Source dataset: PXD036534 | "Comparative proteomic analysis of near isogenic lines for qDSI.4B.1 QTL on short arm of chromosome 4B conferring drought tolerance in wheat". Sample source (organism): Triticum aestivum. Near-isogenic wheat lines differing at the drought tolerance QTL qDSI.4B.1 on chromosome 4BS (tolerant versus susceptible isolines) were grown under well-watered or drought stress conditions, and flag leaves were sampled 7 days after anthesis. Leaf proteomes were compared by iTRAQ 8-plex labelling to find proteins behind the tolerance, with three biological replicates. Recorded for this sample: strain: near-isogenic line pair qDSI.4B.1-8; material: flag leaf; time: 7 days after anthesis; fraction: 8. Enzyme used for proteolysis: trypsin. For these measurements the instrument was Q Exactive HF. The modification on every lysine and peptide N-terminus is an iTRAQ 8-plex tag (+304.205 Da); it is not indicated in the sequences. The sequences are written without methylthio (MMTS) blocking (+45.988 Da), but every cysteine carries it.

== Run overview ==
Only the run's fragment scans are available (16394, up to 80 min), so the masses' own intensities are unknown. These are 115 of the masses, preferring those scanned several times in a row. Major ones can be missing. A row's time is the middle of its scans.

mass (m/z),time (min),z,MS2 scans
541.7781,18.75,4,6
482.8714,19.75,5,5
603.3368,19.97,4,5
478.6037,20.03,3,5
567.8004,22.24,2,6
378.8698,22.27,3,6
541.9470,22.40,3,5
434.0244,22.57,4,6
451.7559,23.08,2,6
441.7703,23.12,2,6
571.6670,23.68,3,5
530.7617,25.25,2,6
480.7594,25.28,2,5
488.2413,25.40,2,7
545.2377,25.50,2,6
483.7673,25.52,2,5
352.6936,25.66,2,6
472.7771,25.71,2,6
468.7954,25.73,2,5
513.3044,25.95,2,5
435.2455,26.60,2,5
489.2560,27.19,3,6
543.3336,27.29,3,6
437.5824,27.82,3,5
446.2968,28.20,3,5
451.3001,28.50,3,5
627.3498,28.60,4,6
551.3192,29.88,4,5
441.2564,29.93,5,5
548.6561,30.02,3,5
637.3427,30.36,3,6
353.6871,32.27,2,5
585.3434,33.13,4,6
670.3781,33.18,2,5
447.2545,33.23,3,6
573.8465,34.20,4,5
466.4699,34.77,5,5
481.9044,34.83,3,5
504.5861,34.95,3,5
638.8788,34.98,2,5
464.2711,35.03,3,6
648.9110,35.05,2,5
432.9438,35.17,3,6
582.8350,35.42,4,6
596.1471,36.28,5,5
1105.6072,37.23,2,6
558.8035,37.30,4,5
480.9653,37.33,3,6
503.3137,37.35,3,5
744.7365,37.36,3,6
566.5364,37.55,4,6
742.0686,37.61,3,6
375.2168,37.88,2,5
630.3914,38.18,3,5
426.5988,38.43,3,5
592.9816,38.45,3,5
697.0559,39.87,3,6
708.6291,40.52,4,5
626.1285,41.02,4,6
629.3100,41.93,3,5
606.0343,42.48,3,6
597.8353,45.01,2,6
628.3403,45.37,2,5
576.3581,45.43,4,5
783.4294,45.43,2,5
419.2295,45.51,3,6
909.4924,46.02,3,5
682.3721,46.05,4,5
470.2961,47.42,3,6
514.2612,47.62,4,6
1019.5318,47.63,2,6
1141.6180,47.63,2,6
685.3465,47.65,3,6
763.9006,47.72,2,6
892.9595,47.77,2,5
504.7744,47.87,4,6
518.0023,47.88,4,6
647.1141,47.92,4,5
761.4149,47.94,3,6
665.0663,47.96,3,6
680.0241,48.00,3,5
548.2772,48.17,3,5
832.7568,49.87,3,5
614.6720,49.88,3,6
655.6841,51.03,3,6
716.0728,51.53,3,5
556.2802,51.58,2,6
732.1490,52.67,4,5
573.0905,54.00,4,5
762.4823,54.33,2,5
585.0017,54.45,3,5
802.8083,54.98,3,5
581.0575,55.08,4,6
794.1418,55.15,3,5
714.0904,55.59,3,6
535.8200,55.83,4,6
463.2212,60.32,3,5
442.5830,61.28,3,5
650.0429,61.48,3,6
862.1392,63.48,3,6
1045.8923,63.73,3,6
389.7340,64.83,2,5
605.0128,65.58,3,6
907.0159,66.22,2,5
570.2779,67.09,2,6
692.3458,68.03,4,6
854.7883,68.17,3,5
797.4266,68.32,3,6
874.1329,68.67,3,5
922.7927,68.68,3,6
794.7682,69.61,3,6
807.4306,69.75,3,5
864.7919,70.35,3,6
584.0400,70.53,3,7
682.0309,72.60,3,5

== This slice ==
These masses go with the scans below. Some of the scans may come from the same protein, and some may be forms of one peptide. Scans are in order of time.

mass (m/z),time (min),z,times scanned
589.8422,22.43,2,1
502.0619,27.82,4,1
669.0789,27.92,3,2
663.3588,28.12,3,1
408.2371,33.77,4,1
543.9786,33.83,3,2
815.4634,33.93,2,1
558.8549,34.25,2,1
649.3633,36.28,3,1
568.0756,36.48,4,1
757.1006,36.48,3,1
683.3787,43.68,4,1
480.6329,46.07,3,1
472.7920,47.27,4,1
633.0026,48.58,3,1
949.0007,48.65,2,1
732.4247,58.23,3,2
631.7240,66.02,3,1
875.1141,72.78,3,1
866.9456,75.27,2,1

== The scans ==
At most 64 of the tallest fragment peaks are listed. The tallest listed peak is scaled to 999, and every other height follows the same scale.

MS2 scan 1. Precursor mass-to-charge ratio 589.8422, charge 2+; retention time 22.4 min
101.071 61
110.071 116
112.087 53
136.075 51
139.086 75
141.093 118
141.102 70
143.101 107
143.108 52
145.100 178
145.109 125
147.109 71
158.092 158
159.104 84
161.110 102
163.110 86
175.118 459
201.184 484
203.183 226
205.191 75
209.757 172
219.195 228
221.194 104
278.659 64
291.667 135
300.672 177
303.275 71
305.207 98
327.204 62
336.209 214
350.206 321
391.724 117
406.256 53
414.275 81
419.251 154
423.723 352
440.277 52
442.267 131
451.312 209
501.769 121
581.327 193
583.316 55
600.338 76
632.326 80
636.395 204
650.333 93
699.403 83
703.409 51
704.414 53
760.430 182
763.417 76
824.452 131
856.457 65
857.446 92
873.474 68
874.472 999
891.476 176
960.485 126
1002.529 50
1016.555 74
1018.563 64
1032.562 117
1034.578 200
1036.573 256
ID: NGSSLQLR
Confidence: 0.99
From: Photosynthetic NDH subunit of subcomplex B 2, chloroplastic (LOC123084883, A0A3B6HRY7)
Fragment ions: {"101.071": "imm. Q", "112.087": "imm. R-NH3", "158.092": "y1-NH3", "175.118": "y1", "305.207": "tag ion", "419.251": "b1", "581.327": "precursor-NH3^2+", "632.326": "b4-H2O", "650.333": "b4", "703.409": "y6", "760.430": "y7", "763.417": "b5", "873.474": "b6-H2O", "891.476": "b6"}
Probably mixed in: HTGVM(+15.99)VGMGQK (3+, m/z 590.33): y1 451.312, b3 600.338, y3 636.395, b4 699.403, y5 824.452, b7 1002.529

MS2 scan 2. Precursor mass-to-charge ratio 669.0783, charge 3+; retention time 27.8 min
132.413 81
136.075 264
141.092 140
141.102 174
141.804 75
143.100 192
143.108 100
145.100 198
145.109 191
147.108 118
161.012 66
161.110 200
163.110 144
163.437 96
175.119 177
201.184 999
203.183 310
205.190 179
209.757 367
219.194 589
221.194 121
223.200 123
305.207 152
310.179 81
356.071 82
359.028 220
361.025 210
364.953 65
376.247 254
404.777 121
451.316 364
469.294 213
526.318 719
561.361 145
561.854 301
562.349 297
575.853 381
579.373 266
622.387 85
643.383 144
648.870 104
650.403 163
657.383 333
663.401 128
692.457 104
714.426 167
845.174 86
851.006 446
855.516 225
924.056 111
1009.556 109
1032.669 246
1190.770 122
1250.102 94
ID: AKENVYIQK
Confidence: 0.99
From: ATPase inhibitor (CFC21_102829, A0A9R1M669)
Fragment ions: {"136.075": "imm. Y", "376.247": "b1", "404.777": "b2^2+", "451.316": "y1", "469.294": "b3^2+", "526.318": "b4^2+", "561.361": "y2-H2O", "562.349": "y2-NH3", "575.853": "b5^2+", "579.373": "y2", "648.870": "b6-NH3^2+", "657.383": "b6^2+", "663.401": "precursor-NH3^3+", "692.457": "y3", "855.516": "y4"}

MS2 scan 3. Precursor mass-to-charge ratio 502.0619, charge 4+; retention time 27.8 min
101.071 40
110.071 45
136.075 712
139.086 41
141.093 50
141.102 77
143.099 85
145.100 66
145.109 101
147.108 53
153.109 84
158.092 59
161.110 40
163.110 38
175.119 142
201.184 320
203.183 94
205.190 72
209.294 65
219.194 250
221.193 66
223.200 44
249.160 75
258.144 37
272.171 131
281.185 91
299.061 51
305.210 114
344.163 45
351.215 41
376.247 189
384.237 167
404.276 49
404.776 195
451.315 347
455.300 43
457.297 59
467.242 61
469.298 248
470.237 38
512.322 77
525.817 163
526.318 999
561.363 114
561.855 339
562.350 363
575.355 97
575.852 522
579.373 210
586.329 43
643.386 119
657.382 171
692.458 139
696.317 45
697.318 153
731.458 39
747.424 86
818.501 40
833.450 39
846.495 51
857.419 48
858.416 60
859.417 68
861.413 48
Same neutral mass as scan 2, at another charge and at about the same time. Recurring here: scan 2's b2^2+, b3^2+, b4^2+, b5^2+, b6^2+, y1, y2 and y3.
ID: AKENVYIQK
Confidence: 0.99
From: ATPase inhibitor (CFC21_102829, A0A9R1M669)
Fragment ions: {"101.071": "imm. Q", "136.075": "imm. Y", "305.210": "tag ion", "376.247": "b1", "404.776": "b2^2+", "451.315": "y1", "469.298": "b3^2+", "526.318": "b4^2+", "561.363": "y2-H2O", "562.350": "y2-NH3", "575.852": "b5^2+", "579.373": "y2", "657.382": "b6^2+", "692.458": "y3"}

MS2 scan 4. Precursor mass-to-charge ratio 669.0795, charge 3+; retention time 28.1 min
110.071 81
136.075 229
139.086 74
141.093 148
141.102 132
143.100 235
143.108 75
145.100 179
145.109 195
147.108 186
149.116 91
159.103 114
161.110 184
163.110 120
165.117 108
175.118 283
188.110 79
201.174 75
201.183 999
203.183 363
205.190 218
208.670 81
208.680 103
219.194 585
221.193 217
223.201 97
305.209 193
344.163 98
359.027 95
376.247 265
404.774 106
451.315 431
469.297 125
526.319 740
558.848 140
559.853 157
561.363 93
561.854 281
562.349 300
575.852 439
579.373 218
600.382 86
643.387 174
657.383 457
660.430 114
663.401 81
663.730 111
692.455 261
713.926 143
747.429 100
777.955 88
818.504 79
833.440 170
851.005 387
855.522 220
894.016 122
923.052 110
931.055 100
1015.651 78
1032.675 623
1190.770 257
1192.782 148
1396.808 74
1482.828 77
The same neutral mass as scan 3, in a different charge state and at about the same time. Shared peaks include that scan's b2^2+, b3^2+, b4^2+, b5^2+, b6^2+, y1, y2 and y3.
ID: AKENVYIQK
Confidence: 0.99
From: ATPase inhibitor (CFC21_102829, A0A9R1M669)
Fragment ions: {"136.075": "imm. Y", "305.209": "tag ion", "376.247": "b1", "404.774": "b2^2+", "451.315": "y1", "469.297": "b3^2+", "526.319": "b4^2+", "561.363": "y2-H2O", "562.349": "y2-NH3", "575.852": "b5^2+", "579.373": "y2", "657.383": "b6^2+", "663.401": "precursor-NH3^3+", "663.730": "precursor-NH3^3+ M+1", "692.455": "y3", "713.926": "b7^2+", "777.955": "b8^2+", "855.522": "y4"}

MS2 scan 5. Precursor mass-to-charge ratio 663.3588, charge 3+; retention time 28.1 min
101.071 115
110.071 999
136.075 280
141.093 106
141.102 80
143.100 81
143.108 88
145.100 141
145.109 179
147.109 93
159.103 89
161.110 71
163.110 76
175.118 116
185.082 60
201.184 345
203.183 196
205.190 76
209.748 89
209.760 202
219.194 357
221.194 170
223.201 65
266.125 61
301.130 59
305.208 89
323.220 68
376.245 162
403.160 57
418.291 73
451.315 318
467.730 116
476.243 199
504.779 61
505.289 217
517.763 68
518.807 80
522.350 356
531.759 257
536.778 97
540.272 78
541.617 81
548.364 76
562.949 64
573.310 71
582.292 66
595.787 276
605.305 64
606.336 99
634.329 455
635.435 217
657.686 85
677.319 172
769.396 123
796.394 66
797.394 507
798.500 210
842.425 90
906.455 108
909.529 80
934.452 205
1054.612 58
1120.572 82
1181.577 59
ID: AEEYHQQYLAK
Confidence: 0.99
From: peptide-methionine (S)-S-oxide reductase (LOC123128267, A0A3B5YXL9)
Fragment ions: {"101.071": "imm. Q", "110.071": "imm. H", "136.075": "imm. Y", "266.125": "internal-HQ", "301.130": "internal-YH", "305.208": "tag ion", "376.245": "b1", "451.315": "y1", "467.730": "b5^2+", "505.289": "b2", "522.350": "y2", "531.759": "b6^2+", "595.787": "b7^2+", "606.336": "a3", "634.329": "b3", "635.435": "y3", "657.686": "precursor-NH3^3+", "677.319": "b8^2+", "769.396": "a4", "797.394": "b4", "798.500": "y4", "906.455": "a5", "909.529": "y5-NH3", "934.452": "b5", "1054.612": "y6"}

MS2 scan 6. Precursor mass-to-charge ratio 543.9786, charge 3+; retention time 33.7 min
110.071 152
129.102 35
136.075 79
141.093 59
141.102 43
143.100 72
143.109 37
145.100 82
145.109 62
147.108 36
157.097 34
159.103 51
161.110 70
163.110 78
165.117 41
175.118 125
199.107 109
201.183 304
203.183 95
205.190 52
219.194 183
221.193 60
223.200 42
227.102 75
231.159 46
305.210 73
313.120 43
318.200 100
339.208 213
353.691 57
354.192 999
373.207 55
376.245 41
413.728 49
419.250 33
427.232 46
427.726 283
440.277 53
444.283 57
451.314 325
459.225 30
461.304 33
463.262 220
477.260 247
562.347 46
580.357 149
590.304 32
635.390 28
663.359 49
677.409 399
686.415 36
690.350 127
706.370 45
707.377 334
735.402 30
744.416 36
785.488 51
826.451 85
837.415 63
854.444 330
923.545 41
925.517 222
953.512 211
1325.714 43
ID: RMDFVPEK
Confidence: 0.99
From: 40S ribosomal protein S17 (LOC123181103, A0A3B5ZSU0)
Fragment ions: {"199.107": "internal-PE-CO", "227.102": "internal-PE", "231.159": "b1^2+", "305.210": "tag ion", "339.208": "y3^2+", "354.192": "b3^2+", "427.726": "b4^2+", "451.314": "y1", "477.260": "b5^2+", "562.347": "y2-H2O", "580.357": "y2", "590.304": "b7^2+", "677.409": "y3", "690.350": "b3-NH3", "707.377": "b3", "826.451": "a4", "837.415": "b4-NH3", "854.444": "b4", "923.545": "y5", "925.517": "a5", "953.512": "b5"}

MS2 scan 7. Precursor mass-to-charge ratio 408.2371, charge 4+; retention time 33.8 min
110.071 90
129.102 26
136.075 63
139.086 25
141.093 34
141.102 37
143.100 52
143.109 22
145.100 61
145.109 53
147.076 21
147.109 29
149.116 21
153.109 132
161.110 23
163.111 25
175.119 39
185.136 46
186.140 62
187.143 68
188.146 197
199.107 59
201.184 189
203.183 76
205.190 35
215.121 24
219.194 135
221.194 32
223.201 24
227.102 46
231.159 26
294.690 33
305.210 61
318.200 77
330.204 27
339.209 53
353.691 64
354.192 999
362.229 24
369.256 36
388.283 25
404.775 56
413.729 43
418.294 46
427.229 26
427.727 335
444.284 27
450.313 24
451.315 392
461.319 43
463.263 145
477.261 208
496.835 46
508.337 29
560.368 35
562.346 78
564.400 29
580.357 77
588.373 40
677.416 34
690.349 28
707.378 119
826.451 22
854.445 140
Same neutral mass as scan 6, in a different charge state and at about the same time. Shared peaks include scan 6's b3^2+, b4, b4^2+, b5^2+, y1, y2, y3 and y3^2+.
ID: RMDFVPEK
Confidence: 0.99
From: 40S ribosomal protein S17 (LOC123181103, A0A3B5ZSU0)
Fragment ions: {"199.107": "internal-PE-CO", "227.102": "internal-PE", "231.159": "b1^2+", "305.210": "tag ion", "330.204": "y3-H2O^2+", "339.209": "y3^2+", "354.192": "b3^2+", "427.727": "b4^2+", "451.315": "y1", "477.261": "b5^2+", "562.346": "y2-H2O", "580.357": "y2", "677.416": "y3", "690.349": "b3-NH3", "707.378": "b3", "826.451": "a4", "854.445": "b4"}

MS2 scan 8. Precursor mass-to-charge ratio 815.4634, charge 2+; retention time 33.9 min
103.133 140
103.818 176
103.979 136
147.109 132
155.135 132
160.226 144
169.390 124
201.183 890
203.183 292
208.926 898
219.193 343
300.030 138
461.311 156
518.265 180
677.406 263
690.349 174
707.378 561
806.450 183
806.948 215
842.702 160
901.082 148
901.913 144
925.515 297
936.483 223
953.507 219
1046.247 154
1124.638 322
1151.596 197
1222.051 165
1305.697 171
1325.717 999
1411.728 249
The same neutral mass as scan 6, at another charge and at about the same time. The peaks in common include scan 6's b3, b5 and y3.
ID: RMDFVPEK
Confidence: 0.85
From: 40S ribosomal protein S17 (LOC123181103, A0A3B5ZSU0)
Fragment ions: {"461.311": "b1", "677.406": "y3", "690.349": "b3-NH3", "707.378": "b3", "806.450": "precursor-H2O^2+", "806.948": "precursor-NH3^2+", "936.483": "b5-NH3", "953.507": "b5", "1151.596": "y7-H2O"}

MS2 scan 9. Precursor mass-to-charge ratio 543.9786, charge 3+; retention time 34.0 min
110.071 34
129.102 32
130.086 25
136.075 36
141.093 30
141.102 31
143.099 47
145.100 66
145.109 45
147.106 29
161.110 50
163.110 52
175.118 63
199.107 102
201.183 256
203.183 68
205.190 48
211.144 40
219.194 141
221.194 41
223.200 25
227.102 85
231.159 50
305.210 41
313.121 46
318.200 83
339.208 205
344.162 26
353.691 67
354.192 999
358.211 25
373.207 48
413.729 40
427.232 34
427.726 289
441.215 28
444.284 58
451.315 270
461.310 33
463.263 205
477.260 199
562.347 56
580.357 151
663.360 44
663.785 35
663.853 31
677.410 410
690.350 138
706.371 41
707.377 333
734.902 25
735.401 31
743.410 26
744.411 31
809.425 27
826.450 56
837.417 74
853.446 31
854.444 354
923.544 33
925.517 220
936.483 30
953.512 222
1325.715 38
Same precursor as scan 6 and at about the same time. Recurring here: scan 6's b4^2+, b5, b5^2+, y1, y2, y3, y3^2+ and y5.
ID: RMDFVPEK
Confidence: 0.99
From: 40S ribosomal protein S17 (LOC123181103, A0A3B5ZSU0)
Fragment ions: {"199.107": "internal-PE-CO", "227.102": "internal-PE", "231.159": "b1^2+", "305.210": "tag ion", "339.208": "y3^2+", "354.192": "b3^2+", "427.726": "b4^2+", "451.315": "y1", "461.310": "b1", "477.260": "b5^2+", "562.347": "y2-H2O", "580.357": "y2", "677.410": "y3", "690.350": "b3-NH3", "707.377": "b3", "826.450": "a4", "837.417": "b4-NH3", "854.444": "b4", "923.544": "y5", "925.517": "a5", "936.483": "b5-NH3", "953.512": "b5"}

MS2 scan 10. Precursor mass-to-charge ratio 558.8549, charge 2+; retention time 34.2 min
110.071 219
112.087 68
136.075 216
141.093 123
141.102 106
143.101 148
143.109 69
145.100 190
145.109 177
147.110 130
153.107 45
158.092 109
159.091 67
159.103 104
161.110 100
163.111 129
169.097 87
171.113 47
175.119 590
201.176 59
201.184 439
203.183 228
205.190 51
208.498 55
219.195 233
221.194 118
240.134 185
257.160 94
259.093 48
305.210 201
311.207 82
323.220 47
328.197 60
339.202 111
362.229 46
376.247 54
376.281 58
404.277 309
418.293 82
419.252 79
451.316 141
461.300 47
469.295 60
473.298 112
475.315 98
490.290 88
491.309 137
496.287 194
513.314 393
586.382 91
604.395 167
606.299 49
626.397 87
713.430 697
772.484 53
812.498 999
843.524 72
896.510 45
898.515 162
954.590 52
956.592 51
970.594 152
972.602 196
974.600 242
ID: VSIPAAVR
Confidence: 0.99
From: GBF-interacting protein 1 N-terminal domain-containing protein (CFC21_077194, A0A9R1KZD0)
Fragment ions: {"112.087": "imm. R-NH3", "158.092": "y1-NH3", "175.119": "y1", "240.134": "internal-PAA", "257.160": "y5^2+", "305.210": "tag ion", "328.197": "y3-NH3", "339.202": "internal-PAAV", "376.281": "a1", "404.277": "b1", "473.298": "b2-H2O", "491.309": "b2", "496.287": "y5-NH3", "513.314": "y5", "586.382": "b3-H2O", "604.395": "b3", "626.397": "y6", "713.430": "y7", "772.484": "b5", "843.524": "b6"}

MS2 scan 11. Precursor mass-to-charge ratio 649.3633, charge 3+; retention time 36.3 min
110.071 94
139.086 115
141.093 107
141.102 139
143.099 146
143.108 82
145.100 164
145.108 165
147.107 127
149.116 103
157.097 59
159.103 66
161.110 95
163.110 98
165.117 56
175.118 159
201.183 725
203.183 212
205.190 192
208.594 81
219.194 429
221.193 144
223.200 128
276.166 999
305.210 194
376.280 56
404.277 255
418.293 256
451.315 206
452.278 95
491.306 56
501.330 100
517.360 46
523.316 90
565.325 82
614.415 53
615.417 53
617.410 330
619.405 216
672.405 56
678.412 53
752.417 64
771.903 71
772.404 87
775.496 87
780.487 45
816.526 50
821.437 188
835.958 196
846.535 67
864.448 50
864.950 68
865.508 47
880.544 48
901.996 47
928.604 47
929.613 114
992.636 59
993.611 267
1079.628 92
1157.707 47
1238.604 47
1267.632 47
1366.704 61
ID: VSFGGLKEEDTR
Confidence: 0.99
From: Aminotransferase class I/classII large domain-containing protein (LOC123060482, A0A3B6ECH5)
Fragment ions: {"175.118": "y1", "276.166": "y2", "305.210": "tag ion", "376.280": "a1", "404.277": "b1", "491.306": "b2", "752.417": "b5", "771.903": "y11^2+", "772.404": "y11^2+ M+1", "835.958": "b10^2+", "865.508": "b6"}

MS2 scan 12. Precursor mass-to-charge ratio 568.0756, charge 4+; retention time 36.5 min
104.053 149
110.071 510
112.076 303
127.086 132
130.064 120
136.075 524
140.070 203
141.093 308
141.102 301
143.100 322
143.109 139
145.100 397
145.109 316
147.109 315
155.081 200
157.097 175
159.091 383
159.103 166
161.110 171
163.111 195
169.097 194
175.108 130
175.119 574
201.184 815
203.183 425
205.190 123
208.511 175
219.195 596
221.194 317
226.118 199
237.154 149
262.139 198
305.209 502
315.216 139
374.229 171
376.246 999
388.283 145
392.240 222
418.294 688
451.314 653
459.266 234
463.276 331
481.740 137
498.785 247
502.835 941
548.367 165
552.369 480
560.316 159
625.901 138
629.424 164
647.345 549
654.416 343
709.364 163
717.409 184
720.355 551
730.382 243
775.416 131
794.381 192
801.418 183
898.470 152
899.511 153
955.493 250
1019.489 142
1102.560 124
ID: APVKVFGPAM(+15.99)STNVAR
Confidence: 0.99
From: glutathione transferase (LOC543002, A0A3B5ZPL5)
Fragment ions: {"104.053": "imm. M", "175.119": "y1", "226.118": "internal-GPA", "376.246": "b1", "459.266": "y4", "481.740": "y9^2+", "502.835": "b4^2+", "552.369": "b5^2+", "560.316": "y5", "625.901": "b6^2+", "629.424": "internal-PVK", "647.345": "y6", "654.416": "b7^2+", "730.382": "y7-CH4SO", "794.381": "y7", "801.418": "y8-CH4SO", "898.470": "y9-CH4SO", "955.493": "y10-CH4SO", "1019.489": "y10", "1102.560": "y11-CH4SO"}

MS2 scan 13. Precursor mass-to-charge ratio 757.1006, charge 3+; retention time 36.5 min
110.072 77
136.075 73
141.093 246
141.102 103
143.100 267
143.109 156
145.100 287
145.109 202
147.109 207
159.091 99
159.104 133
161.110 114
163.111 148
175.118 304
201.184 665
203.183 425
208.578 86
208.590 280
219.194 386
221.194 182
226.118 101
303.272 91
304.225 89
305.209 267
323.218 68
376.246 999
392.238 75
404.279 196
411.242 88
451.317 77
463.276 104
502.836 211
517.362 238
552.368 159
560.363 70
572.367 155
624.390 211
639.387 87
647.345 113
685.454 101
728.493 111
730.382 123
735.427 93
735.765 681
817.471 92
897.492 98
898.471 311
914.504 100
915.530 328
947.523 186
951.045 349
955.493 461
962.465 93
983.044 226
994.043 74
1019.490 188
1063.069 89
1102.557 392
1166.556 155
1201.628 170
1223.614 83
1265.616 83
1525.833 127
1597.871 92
The same neutral mass as scan 12, in a different charge state and at about the same time. The peaks in common include scan 12's b1, b4^2+, b5^2+, y1, y6 and y10.
ID: APVKVFGPAM(+15.99)STNVAR
Confidence: 0.99
From: glutathione transferase (LOC543002, A0A3B5ZPL5)
Fragment ions: {"175.118": "y1", "226.118": "internal-GPA", "305.209": "tag ion", "376.246": "b1", "502.836": "b4^2+", "552.368": "b5^2+", "572.367": "b3", "647.345": "y6", "728.493": "internal-PVKV", "730.382": "y7-CH4SO", "735.765": "precursor-CH4SO^3+", "897.492": "b12-NH3^2+", "898.471": "y9-CH4SO", "915.530": "y15-CH4SO^2+", "947.523": "y15^2+", "955.493": "y10-CH4SO", "962.465": "y9", "1019.490": "y10", "1102.557": "y11-CH4SO", "1166.556": "y11", "1201.628": "y12-CH4SO", "1265.616": "y12"}

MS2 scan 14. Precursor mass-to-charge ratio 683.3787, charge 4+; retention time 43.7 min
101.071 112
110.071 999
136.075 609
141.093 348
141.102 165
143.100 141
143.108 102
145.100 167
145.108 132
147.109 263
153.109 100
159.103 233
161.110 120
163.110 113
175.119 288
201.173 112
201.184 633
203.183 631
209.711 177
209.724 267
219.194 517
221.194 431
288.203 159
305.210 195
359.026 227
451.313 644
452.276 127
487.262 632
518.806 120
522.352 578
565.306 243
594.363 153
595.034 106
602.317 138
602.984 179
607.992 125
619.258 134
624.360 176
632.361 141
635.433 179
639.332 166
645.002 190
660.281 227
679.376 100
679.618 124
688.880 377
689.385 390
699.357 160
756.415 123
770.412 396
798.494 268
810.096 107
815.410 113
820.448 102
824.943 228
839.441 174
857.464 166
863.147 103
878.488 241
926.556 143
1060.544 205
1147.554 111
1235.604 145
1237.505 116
Against scan 5, the neutral mass is about 742.43 Da heavier. Recurring here: that scan's y1, y2, y3 and y4.
ID: FYKAEEYHQQYLAK
Confidence: 0.98
From: peptide-methionine (S)-S-oxide reductase (LOC123128267, A0A3B5YXL9)
Fragment ions: {"101.071": "imm. Q", "110.071": "imm. H", "136.075": "imm. Y", "305.210": "tag ion", "451.313": "y1", "452.276": "b1", "522.352": "y2", "602.317": "b9^3+", "624.360": "b5^2+", "635.433": "y3", "645.002": "b10^3+", "688.880": "b6^2+", "689.385": "b6^2+ M+1", "699.357": "b11^3+", "770.412": "b7^2+", "798.494": "y4", "926.556": "y5"}

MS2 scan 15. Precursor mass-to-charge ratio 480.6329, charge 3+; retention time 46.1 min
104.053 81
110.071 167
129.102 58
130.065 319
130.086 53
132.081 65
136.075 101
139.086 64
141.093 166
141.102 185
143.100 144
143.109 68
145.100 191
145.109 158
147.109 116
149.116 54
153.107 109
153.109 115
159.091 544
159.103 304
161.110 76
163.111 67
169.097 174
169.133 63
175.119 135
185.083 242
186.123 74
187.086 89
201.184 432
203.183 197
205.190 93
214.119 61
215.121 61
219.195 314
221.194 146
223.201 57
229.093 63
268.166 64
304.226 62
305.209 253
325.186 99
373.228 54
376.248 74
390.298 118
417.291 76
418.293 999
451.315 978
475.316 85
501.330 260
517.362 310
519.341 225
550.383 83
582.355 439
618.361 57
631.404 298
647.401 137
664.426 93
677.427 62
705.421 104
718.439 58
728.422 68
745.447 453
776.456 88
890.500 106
ID: LVNNLMK
Confidence: 0.95
From: Uncharacterized protein (CFC21_059801, A0A9R1GR64)
Fragment ions: {"104.053": "imm. M", "305.209": "tag ion", "390.298": "a1", "418.293": "b1", "451.315": "y1", "517.362": "b2", "582.355": "y2", "631.404": "b3", "677.427": "y3-H2O", "728.422": "b4-NH3", "745.447": "b4"}
Probably mixed in: LTWANVK (3+, m/z 480.63): b2 519.341, y2 550.383, y3 664.426, b3 705.421, b4 776.456, b5 890.500

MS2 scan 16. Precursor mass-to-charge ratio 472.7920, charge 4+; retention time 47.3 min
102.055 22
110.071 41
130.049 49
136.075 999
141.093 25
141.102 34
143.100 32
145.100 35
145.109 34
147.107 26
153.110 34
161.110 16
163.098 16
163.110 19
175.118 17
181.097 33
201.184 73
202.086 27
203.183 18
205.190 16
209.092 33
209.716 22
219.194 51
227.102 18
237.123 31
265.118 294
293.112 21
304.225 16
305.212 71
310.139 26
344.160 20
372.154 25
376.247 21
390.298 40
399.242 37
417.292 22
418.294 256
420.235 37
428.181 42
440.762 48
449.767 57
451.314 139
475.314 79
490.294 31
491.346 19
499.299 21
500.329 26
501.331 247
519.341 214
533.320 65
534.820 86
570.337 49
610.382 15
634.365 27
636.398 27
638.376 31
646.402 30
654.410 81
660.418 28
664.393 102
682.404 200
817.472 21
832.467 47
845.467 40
ID: ELLHTVAAAGAVK
Confidence: 0.98
From: Photosynthetic NDH subunit of subcomplex B 2, chloroplastic (LOC123084883, A0A3B6HRY7)
Fragment ions: {"102.055": "imm. E", "110.071": "imm. H", "305.212": "tag ion", "399.242": "b4^2+", "440.762": "b5-H2O^2+", "449.767": "b5^2+", "451.314": "y1", "490.294": "b6-H2O^2+", "499.299": "b6^2+", "519.341": "a2", "534.820": "b7^2+", "570.337": "b8^2+", "634.365": "b10^2+", "660.418": "b3"}

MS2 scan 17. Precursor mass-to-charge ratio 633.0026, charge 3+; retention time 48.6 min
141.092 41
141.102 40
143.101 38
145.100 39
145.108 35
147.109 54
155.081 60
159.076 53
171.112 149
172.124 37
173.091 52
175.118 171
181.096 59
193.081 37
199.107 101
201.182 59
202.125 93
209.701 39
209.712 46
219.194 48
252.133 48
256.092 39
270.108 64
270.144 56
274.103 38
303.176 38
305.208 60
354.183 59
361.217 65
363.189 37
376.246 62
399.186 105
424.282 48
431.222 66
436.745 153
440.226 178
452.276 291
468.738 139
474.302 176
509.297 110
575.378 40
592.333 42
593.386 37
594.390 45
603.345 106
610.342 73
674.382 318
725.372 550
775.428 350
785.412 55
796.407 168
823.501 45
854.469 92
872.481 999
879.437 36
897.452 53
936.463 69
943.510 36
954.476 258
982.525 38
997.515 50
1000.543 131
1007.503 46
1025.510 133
ID: FGTDATGAPTAELSVR
Confidence: 0.99
From: Photosynthetic NDH subunit of subcomplex B 2, chloroplastic (LOC123084883, A0A3B6HRY7)
Fragment ions: {"155.081": "internal-AT-H2O", "159.076": "internal-GT", "171.112": "internal-PT-CO", "173.091": "internal-AT", "175.118": "y1", "181.096": "internal-PT-H2O", "199.107": "internal-PT", "252.133": "internal-APT-H2O", "256.092": "internal-GTD-H2O", "270.144": "internal-APT", "274.103": "internal-GTD", "305.208": "tag ion", "361.217": "y3", "399.186": "internal-PTAE", "424.282": "a1", "436.745": "y8^2+", "452.276": "b1", "474.302": "y4", "509.297": "b2", "592.333": "b3-H2O", "603.345": "y5", "610.342": "b3", "674.382": "y6", "725.372": "b4", "775.428": "y7", "796.407": "b5", "854.469": "y8-H2O", "872.481": "y8", "879.437": "b6-H2O", "897.452": "b6", "936.463": "b7-H2O", "943.510": "y9", "954.476": "b7", "982.525": "y10-H2O", "997.515": "a8", "1000.543": "y10", "1007.503": "b8-H2O", "1025.510": "b8"}

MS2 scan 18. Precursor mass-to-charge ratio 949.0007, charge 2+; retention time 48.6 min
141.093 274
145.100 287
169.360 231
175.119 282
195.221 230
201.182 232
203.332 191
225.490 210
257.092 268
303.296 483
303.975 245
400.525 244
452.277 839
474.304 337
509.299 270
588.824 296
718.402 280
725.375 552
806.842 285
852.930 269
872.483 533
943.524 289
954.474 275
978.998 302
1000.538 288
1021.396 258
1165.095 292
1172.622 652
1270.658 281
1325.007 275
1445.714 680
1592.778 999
The same neutral mass as scan 17, at another charge and at about the same time. Recurring here: that scan's b2, b4, b7, y1, y4, y8, y9 and y10.
ID: FGTDATGAPTAELSVR
Confidence: 0.99
From: Photosynthetic NDH subunit of subcomplex B 2, chloroplastic (LOC123084883, A0A3B6HRY7)
Fragment ions: {"175.119": "y1", "452.277": "b1", "474.304": "y4", "509.299": "b2", "725.375": "b4", "872.483": "y8", "943.524": "y9", "954.474": "b7", "1000.538": "y10", "1172.622": "y12", "1445.714": "y15"}

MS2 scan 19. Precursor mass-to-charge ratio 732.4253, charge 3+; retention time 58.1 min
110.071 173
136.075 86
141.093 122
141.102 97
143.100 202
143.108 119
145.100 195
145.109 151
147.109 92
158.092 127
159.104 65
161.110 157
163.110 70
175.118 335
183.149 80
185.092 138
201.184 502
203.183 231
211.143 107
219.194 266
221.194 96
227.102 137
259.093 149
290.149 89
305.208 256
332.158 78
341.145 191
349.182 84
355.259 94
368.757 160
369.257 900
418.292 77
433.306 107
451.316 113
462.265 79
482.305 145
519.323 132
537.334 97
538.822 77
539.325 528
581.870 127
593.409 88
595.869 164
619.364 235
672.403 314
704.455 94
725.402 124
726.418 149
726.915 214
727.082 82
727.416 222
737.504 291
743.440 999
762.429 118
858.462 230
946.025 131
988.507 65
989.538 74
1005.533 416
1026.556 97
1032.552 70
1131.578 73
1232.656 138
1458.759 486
ID: KPENIFDAPLLSSR
Confidence: 0.99
From: ABC transporter domain-containing protein (CFC21_090431, A0A9R1LE92)
Fragment ions: {"158.092": "y1-NH3", "175.118": "y1", "183.149": "internal-PL-CO", "211.143": "internal-PL", "227.102": "internal-PE", "332.158": "y3-NH3", "341.145": "internal-PEN", "349.182": "y3", "369.257": "b1^2+", "462.265": "y4", "482.305": "b3^2+", "539.325": "b4^2+", "595.869": "b5^2+", "672.403": "y6", "726.418": "precursor-H2O^3+", "726.915": "b7^2+", "727.416": "b7^2+ M+1", "737.504": "b1", "743.440": "y7", "762.429": "b8^2+", "858.462": "y8", "988.507": "y9-NH3", "1005.533": "y9", "1232.656": "y11", "1458.759": "y13"}

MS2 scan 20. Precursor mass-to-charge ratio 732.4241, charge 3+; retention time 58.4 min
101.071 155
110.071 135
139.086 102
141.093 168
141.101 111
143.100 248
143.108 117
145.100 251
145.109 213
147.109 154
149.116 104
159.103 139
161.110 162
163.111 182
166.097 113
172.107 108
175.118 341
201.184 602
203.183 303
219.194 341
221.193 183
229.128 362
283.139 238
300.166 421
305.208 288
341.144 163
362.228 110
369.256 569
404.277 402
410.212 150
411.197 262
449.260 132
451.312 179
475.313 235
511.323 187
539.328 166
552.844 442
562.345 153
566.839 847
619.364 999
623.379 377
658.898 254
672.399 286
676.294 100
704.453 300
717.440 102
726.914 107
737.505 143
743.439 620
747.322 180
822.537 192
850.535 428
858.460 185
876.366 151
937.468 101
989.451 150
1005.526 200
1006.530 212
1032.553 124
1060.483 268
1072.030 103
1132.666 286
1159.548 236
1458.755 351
Same precursor as scan 19 and at about the same time. Recurring here: that scan's b4^2+, b7^2+, y1, y6, y7, y8, y9 and y13.
ID: KPENIFDAPLLSSR
Confidence: 0.99
From: ABC transporter domain-containing protein (CFC21_090431, A0A9R1LE92)
Fragment ions: {"175.118": "y1", "305.208": "tag ion", "369.256": "b1^2+", "539.328": "b4^2+", "672.399": "y6", "726.914": "b7^2+", "737.505": "b1", "743.439": "y7", "858.460": "y8", "1005.526": "y9", "1006.530": "y9 M+1", "1458.755": "y13"}

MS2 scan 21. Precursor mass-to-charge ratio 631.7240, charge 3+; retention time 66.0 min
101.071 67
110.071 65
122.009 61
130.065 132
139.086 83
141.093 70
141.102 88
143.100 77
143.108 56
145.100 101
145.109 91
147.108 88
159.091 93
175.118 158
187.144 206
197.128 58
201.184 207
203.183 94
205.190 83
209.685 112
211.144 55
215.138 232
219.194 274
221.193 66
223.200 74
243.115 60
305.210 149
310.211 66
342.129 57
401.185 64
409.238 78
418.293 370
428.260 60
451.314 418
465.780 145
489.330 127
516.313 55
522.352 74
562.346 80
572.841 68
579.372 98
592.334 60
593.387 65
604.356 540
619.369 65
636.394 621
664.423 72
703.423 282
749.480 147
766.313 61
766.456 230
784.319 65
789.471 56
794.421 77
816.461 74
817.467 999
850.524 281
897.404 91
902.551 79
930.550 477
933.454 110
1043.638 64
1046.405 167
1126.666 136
ID: IADVNLITIGQK
Confidence: 0.99
From: LysM domain-containing protein (A0A3B6KRD0)
Fragment ions: {"101.071": "imm. Q", "187.144": "internal-IT-CO", "197.128": "internal-IT-H2O", "215.138": "internal-IT", "305.210": "tag ion", "418.293": "b1", "451.314": "y1", "489.330": "b2", "562.346": "y2-NH3", "579.372": "y2", "604.356": "b3", "619.369": "y3-NH3", "636.394": "y3", "703.423": "b4", "749.480": "y4", "789.471": "a5", "817.467": "b5", "850.524": "y5", "902.551": "a6", "930.550": "b6", "1043.638": "b7", "1126.666": "b8-H2O"}

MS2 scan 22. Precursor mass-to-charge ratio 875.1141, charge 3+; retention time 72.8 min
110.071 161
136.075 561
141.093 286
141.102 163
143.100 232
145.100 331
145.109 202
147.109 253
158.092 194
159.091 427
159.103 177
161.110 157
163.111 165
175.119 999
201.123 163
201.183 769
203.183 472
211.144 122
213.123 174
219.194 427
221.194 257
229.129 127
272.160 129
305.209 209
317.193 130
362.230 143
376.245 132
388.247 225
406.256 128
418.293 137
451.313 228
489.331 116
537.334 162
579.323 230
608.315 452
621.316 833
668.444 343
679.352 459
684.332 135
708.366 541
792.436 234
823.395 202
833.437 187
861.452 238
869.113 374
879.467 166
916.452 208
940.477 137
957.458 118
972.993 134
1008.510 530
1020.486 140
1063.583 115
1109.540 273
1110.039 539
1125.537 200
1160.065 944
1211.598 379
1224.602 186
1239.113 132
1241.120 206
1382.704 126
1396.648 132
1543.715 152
ID: TSDAISLAFGDVYRDEVYAAR
Confidence: 0.99
From: PLAT domain-containing protein (LOC123058062, A0A3B6EGF0)
Fragment ions: {"136.075": "imm. Y", "158.092": "y1-NH3", "159.103": "y3^2+", "175.119": "y1", "201.123": "internal-IS", "229.129": "y2-NH3", "272.160": "internal-AIS", "305.209": "tag ion", "317.193": "y3", "406.256": "b1", "579.323": "y5", "608.315": "b3", "621.316": "y10^2+", "679.352": "b4", "708.366": "y6", "792.436": "b5", "823.395": "y7", "861.452": "b6-H2O", "869.113": "precursor-H2O^3+", "879.467": "b6", "916.452": "y16^2+", "972.993": "y17^2+", "1008.510": "y18^2+", "1063.583": "b8", "1109.540": "y20^2+", "1110.039": "y20^2+ M+1", "1125.537": "y9-NH3", "1224.602": "y10-NH3", "1382.704": "b11", "1396.648": "y12-NH3", "1543.715": "y13-NH3"}

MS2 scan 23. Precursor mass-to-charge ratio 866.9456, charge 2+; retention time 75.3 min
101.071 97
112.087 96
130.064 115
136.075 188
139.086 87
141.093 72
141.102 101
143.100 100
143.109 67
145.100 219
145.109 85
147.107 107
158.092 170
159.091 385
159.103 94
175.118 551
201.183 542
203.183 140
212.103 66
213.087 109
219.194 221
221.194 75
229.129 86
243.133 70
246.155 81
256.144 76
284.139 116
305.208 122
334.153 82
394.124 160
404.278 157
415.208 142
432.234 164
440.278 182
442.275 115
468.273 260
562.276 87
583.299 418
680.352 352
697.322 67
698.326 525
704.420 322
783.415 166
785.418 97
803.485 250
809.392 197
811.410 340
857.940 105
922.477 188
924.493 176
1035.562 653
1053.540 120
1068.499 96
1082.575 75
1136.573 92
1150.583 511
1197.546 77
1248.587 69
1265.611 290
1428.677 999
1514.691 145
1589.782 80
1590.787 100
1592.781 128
ID: YDDLLETFWAR
Confidence: 0.99
From: peptide-methionine (S)-S-oxide reductase (LOC123128267, A0A3B5YXL9)
Fragment ions: {"112.087": "imm. R-NH3", "136.075": "imm. Y", "158.092": "y1-NH3", "159.091": "imm. W", "175.118": "y1", "229.129": "y2-NH3", "243.133": "internal-LE", "246.155": "y2", "334.153": "internal-FW", "415.208": "y3-NH3", "432.234": "y3", "440.278": "a1", "468.273": "b1", "562.276": "y4-NH3", "583.299": "b2", "680.352": "y5", "698.326": "b3", "783.415": "a4", "809.392": "y6", "811.410": "b4", "857.940": "precursor-H2O^2+", "922.477": "y7", "924.493": "b5", "1035.562": "y8", "1053.540": "b6", "1136.573": "b7-H2O", "1150.583": "y9", "1248.587": "y10-NH3", "1265.611": "y10"}

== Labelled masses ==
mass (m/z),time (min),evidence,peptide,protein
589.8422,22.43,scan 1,NGSSLQLR,"Photosynthetic NDH subunit of subcomplex B 2, chloroplastic (A0A3B6HRY7)"
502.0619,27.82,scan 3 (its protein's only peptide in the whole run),AKENVYIQK,ATPase inhibitor (A0A9R1M669) (rests on one peptide)
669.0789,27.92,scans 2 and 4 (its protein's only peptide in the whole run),AKENVYIQK,ATPase inhibitor (A0A9R1M669) (rests on one peptide)
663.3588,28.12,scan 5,AEEYHQQYLAK,peptide-methionine (S)-S-oxide reductase (A0A3B5YXL9)
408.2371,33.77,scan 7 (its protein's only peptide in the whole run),RMDFVPEK,40S ribosomal protein S17 (A0A3B5ZSU0) (rests on one peptide)
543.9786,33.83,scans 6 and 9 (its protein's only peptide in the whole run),RMDFVPEK,40S ribosomal protein S17 (A0A3B5ZSU0) (rests on one peptide)
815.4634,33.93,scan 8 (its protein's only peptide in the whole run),RMDFVPEK,40S ribosomal protein S17 (A0A3B5ZSU0) (rests on one peptide)
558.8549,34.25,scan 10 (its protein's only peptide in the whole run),VSIPAAVR,GBF-interacting protein 1 N-terminal domain-containing protein (A0A9R1KZD0) (rests on one peptide)
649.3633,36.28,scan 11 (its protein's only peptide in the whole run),VSFGGLKEEDTR,Aminotransferase class I/classII large domain-containing protein (A0A3B6ECH5) (rests on one peptide)
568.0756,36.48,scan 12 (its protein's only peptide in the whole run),APVKVFGPAM(+15.99)STNVAR,glutathione transferase (A0A3B5ZPL5) (rests on one peptide)
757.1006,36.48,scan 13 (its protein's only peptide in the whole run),APVKVFGPAM(+15.99)STNVAR,glutathione transferase (A0A3B5ZPL5) (rests on one peptide)
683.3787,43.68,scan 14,FYKAEEYHQQYLAK,peptide-methionine (S)-S-oxide reductase (A0A3B5YXL9)
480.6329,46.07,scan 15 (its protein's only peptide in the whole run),LVNNLMK,Uncharacterized protein (A0A9R1GR64) (rests on one peptide)
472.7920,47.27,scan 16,ELLHTVAAAGAVK,"Photosynthetic NDH subunit of subcomplex B 2, chloroplastic (A0A3B6HRY7)"
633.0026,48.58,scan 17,FGTDATGAPTAELSVR,"Photosynthetic NDH subunit of subcomplex B 2, chloroplastic (A0A3B6HRY7)"
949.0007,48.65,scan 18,FGTDATGAPTAELSVR,"Photosynthetic NDH subunit of subcomplex B 2, chloroplastic (A0A3B6HRY7)"
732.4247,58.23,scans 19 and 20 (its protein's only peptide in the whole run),KPENIFDAPLLSSR,ABC transporter domain-containing protein (A0A9R1LE92) (rests on one peptide)
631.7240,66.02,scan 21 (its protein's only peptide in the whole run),IADVNLITIGQK,LysM domain-containing protein (A0A3B6KRD0) (rests on one peptide)
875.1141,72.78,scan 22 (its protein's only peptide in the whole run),TSDAISLAFGDVYRDEVYAAR,PLAT domain-containing protein (A0A3B6EGF0) (rests on one peptide)
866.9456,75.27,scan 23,YDDLLETFWAR,peptide-methionine (S)-S-oxide reductase (A0A3B5YXL9)

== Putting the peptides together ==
- Scans 1, 16, 17 and 18: 3 peptides of Photosynthetic NDH subunit of subcomplex B 2, chloroplastic (LOC123084883, A0A3B6HRY7). These scans cover residues 52-75 and 98-110 of its 359 residues.
- Scans 5, 14 and 23: 3 peptides of peptide-methionine (S)-S-oxide reductase (LOC123128267, A0A3B5YXL9). These scans cover residues 161-171 and 228-241 of its 263 residues.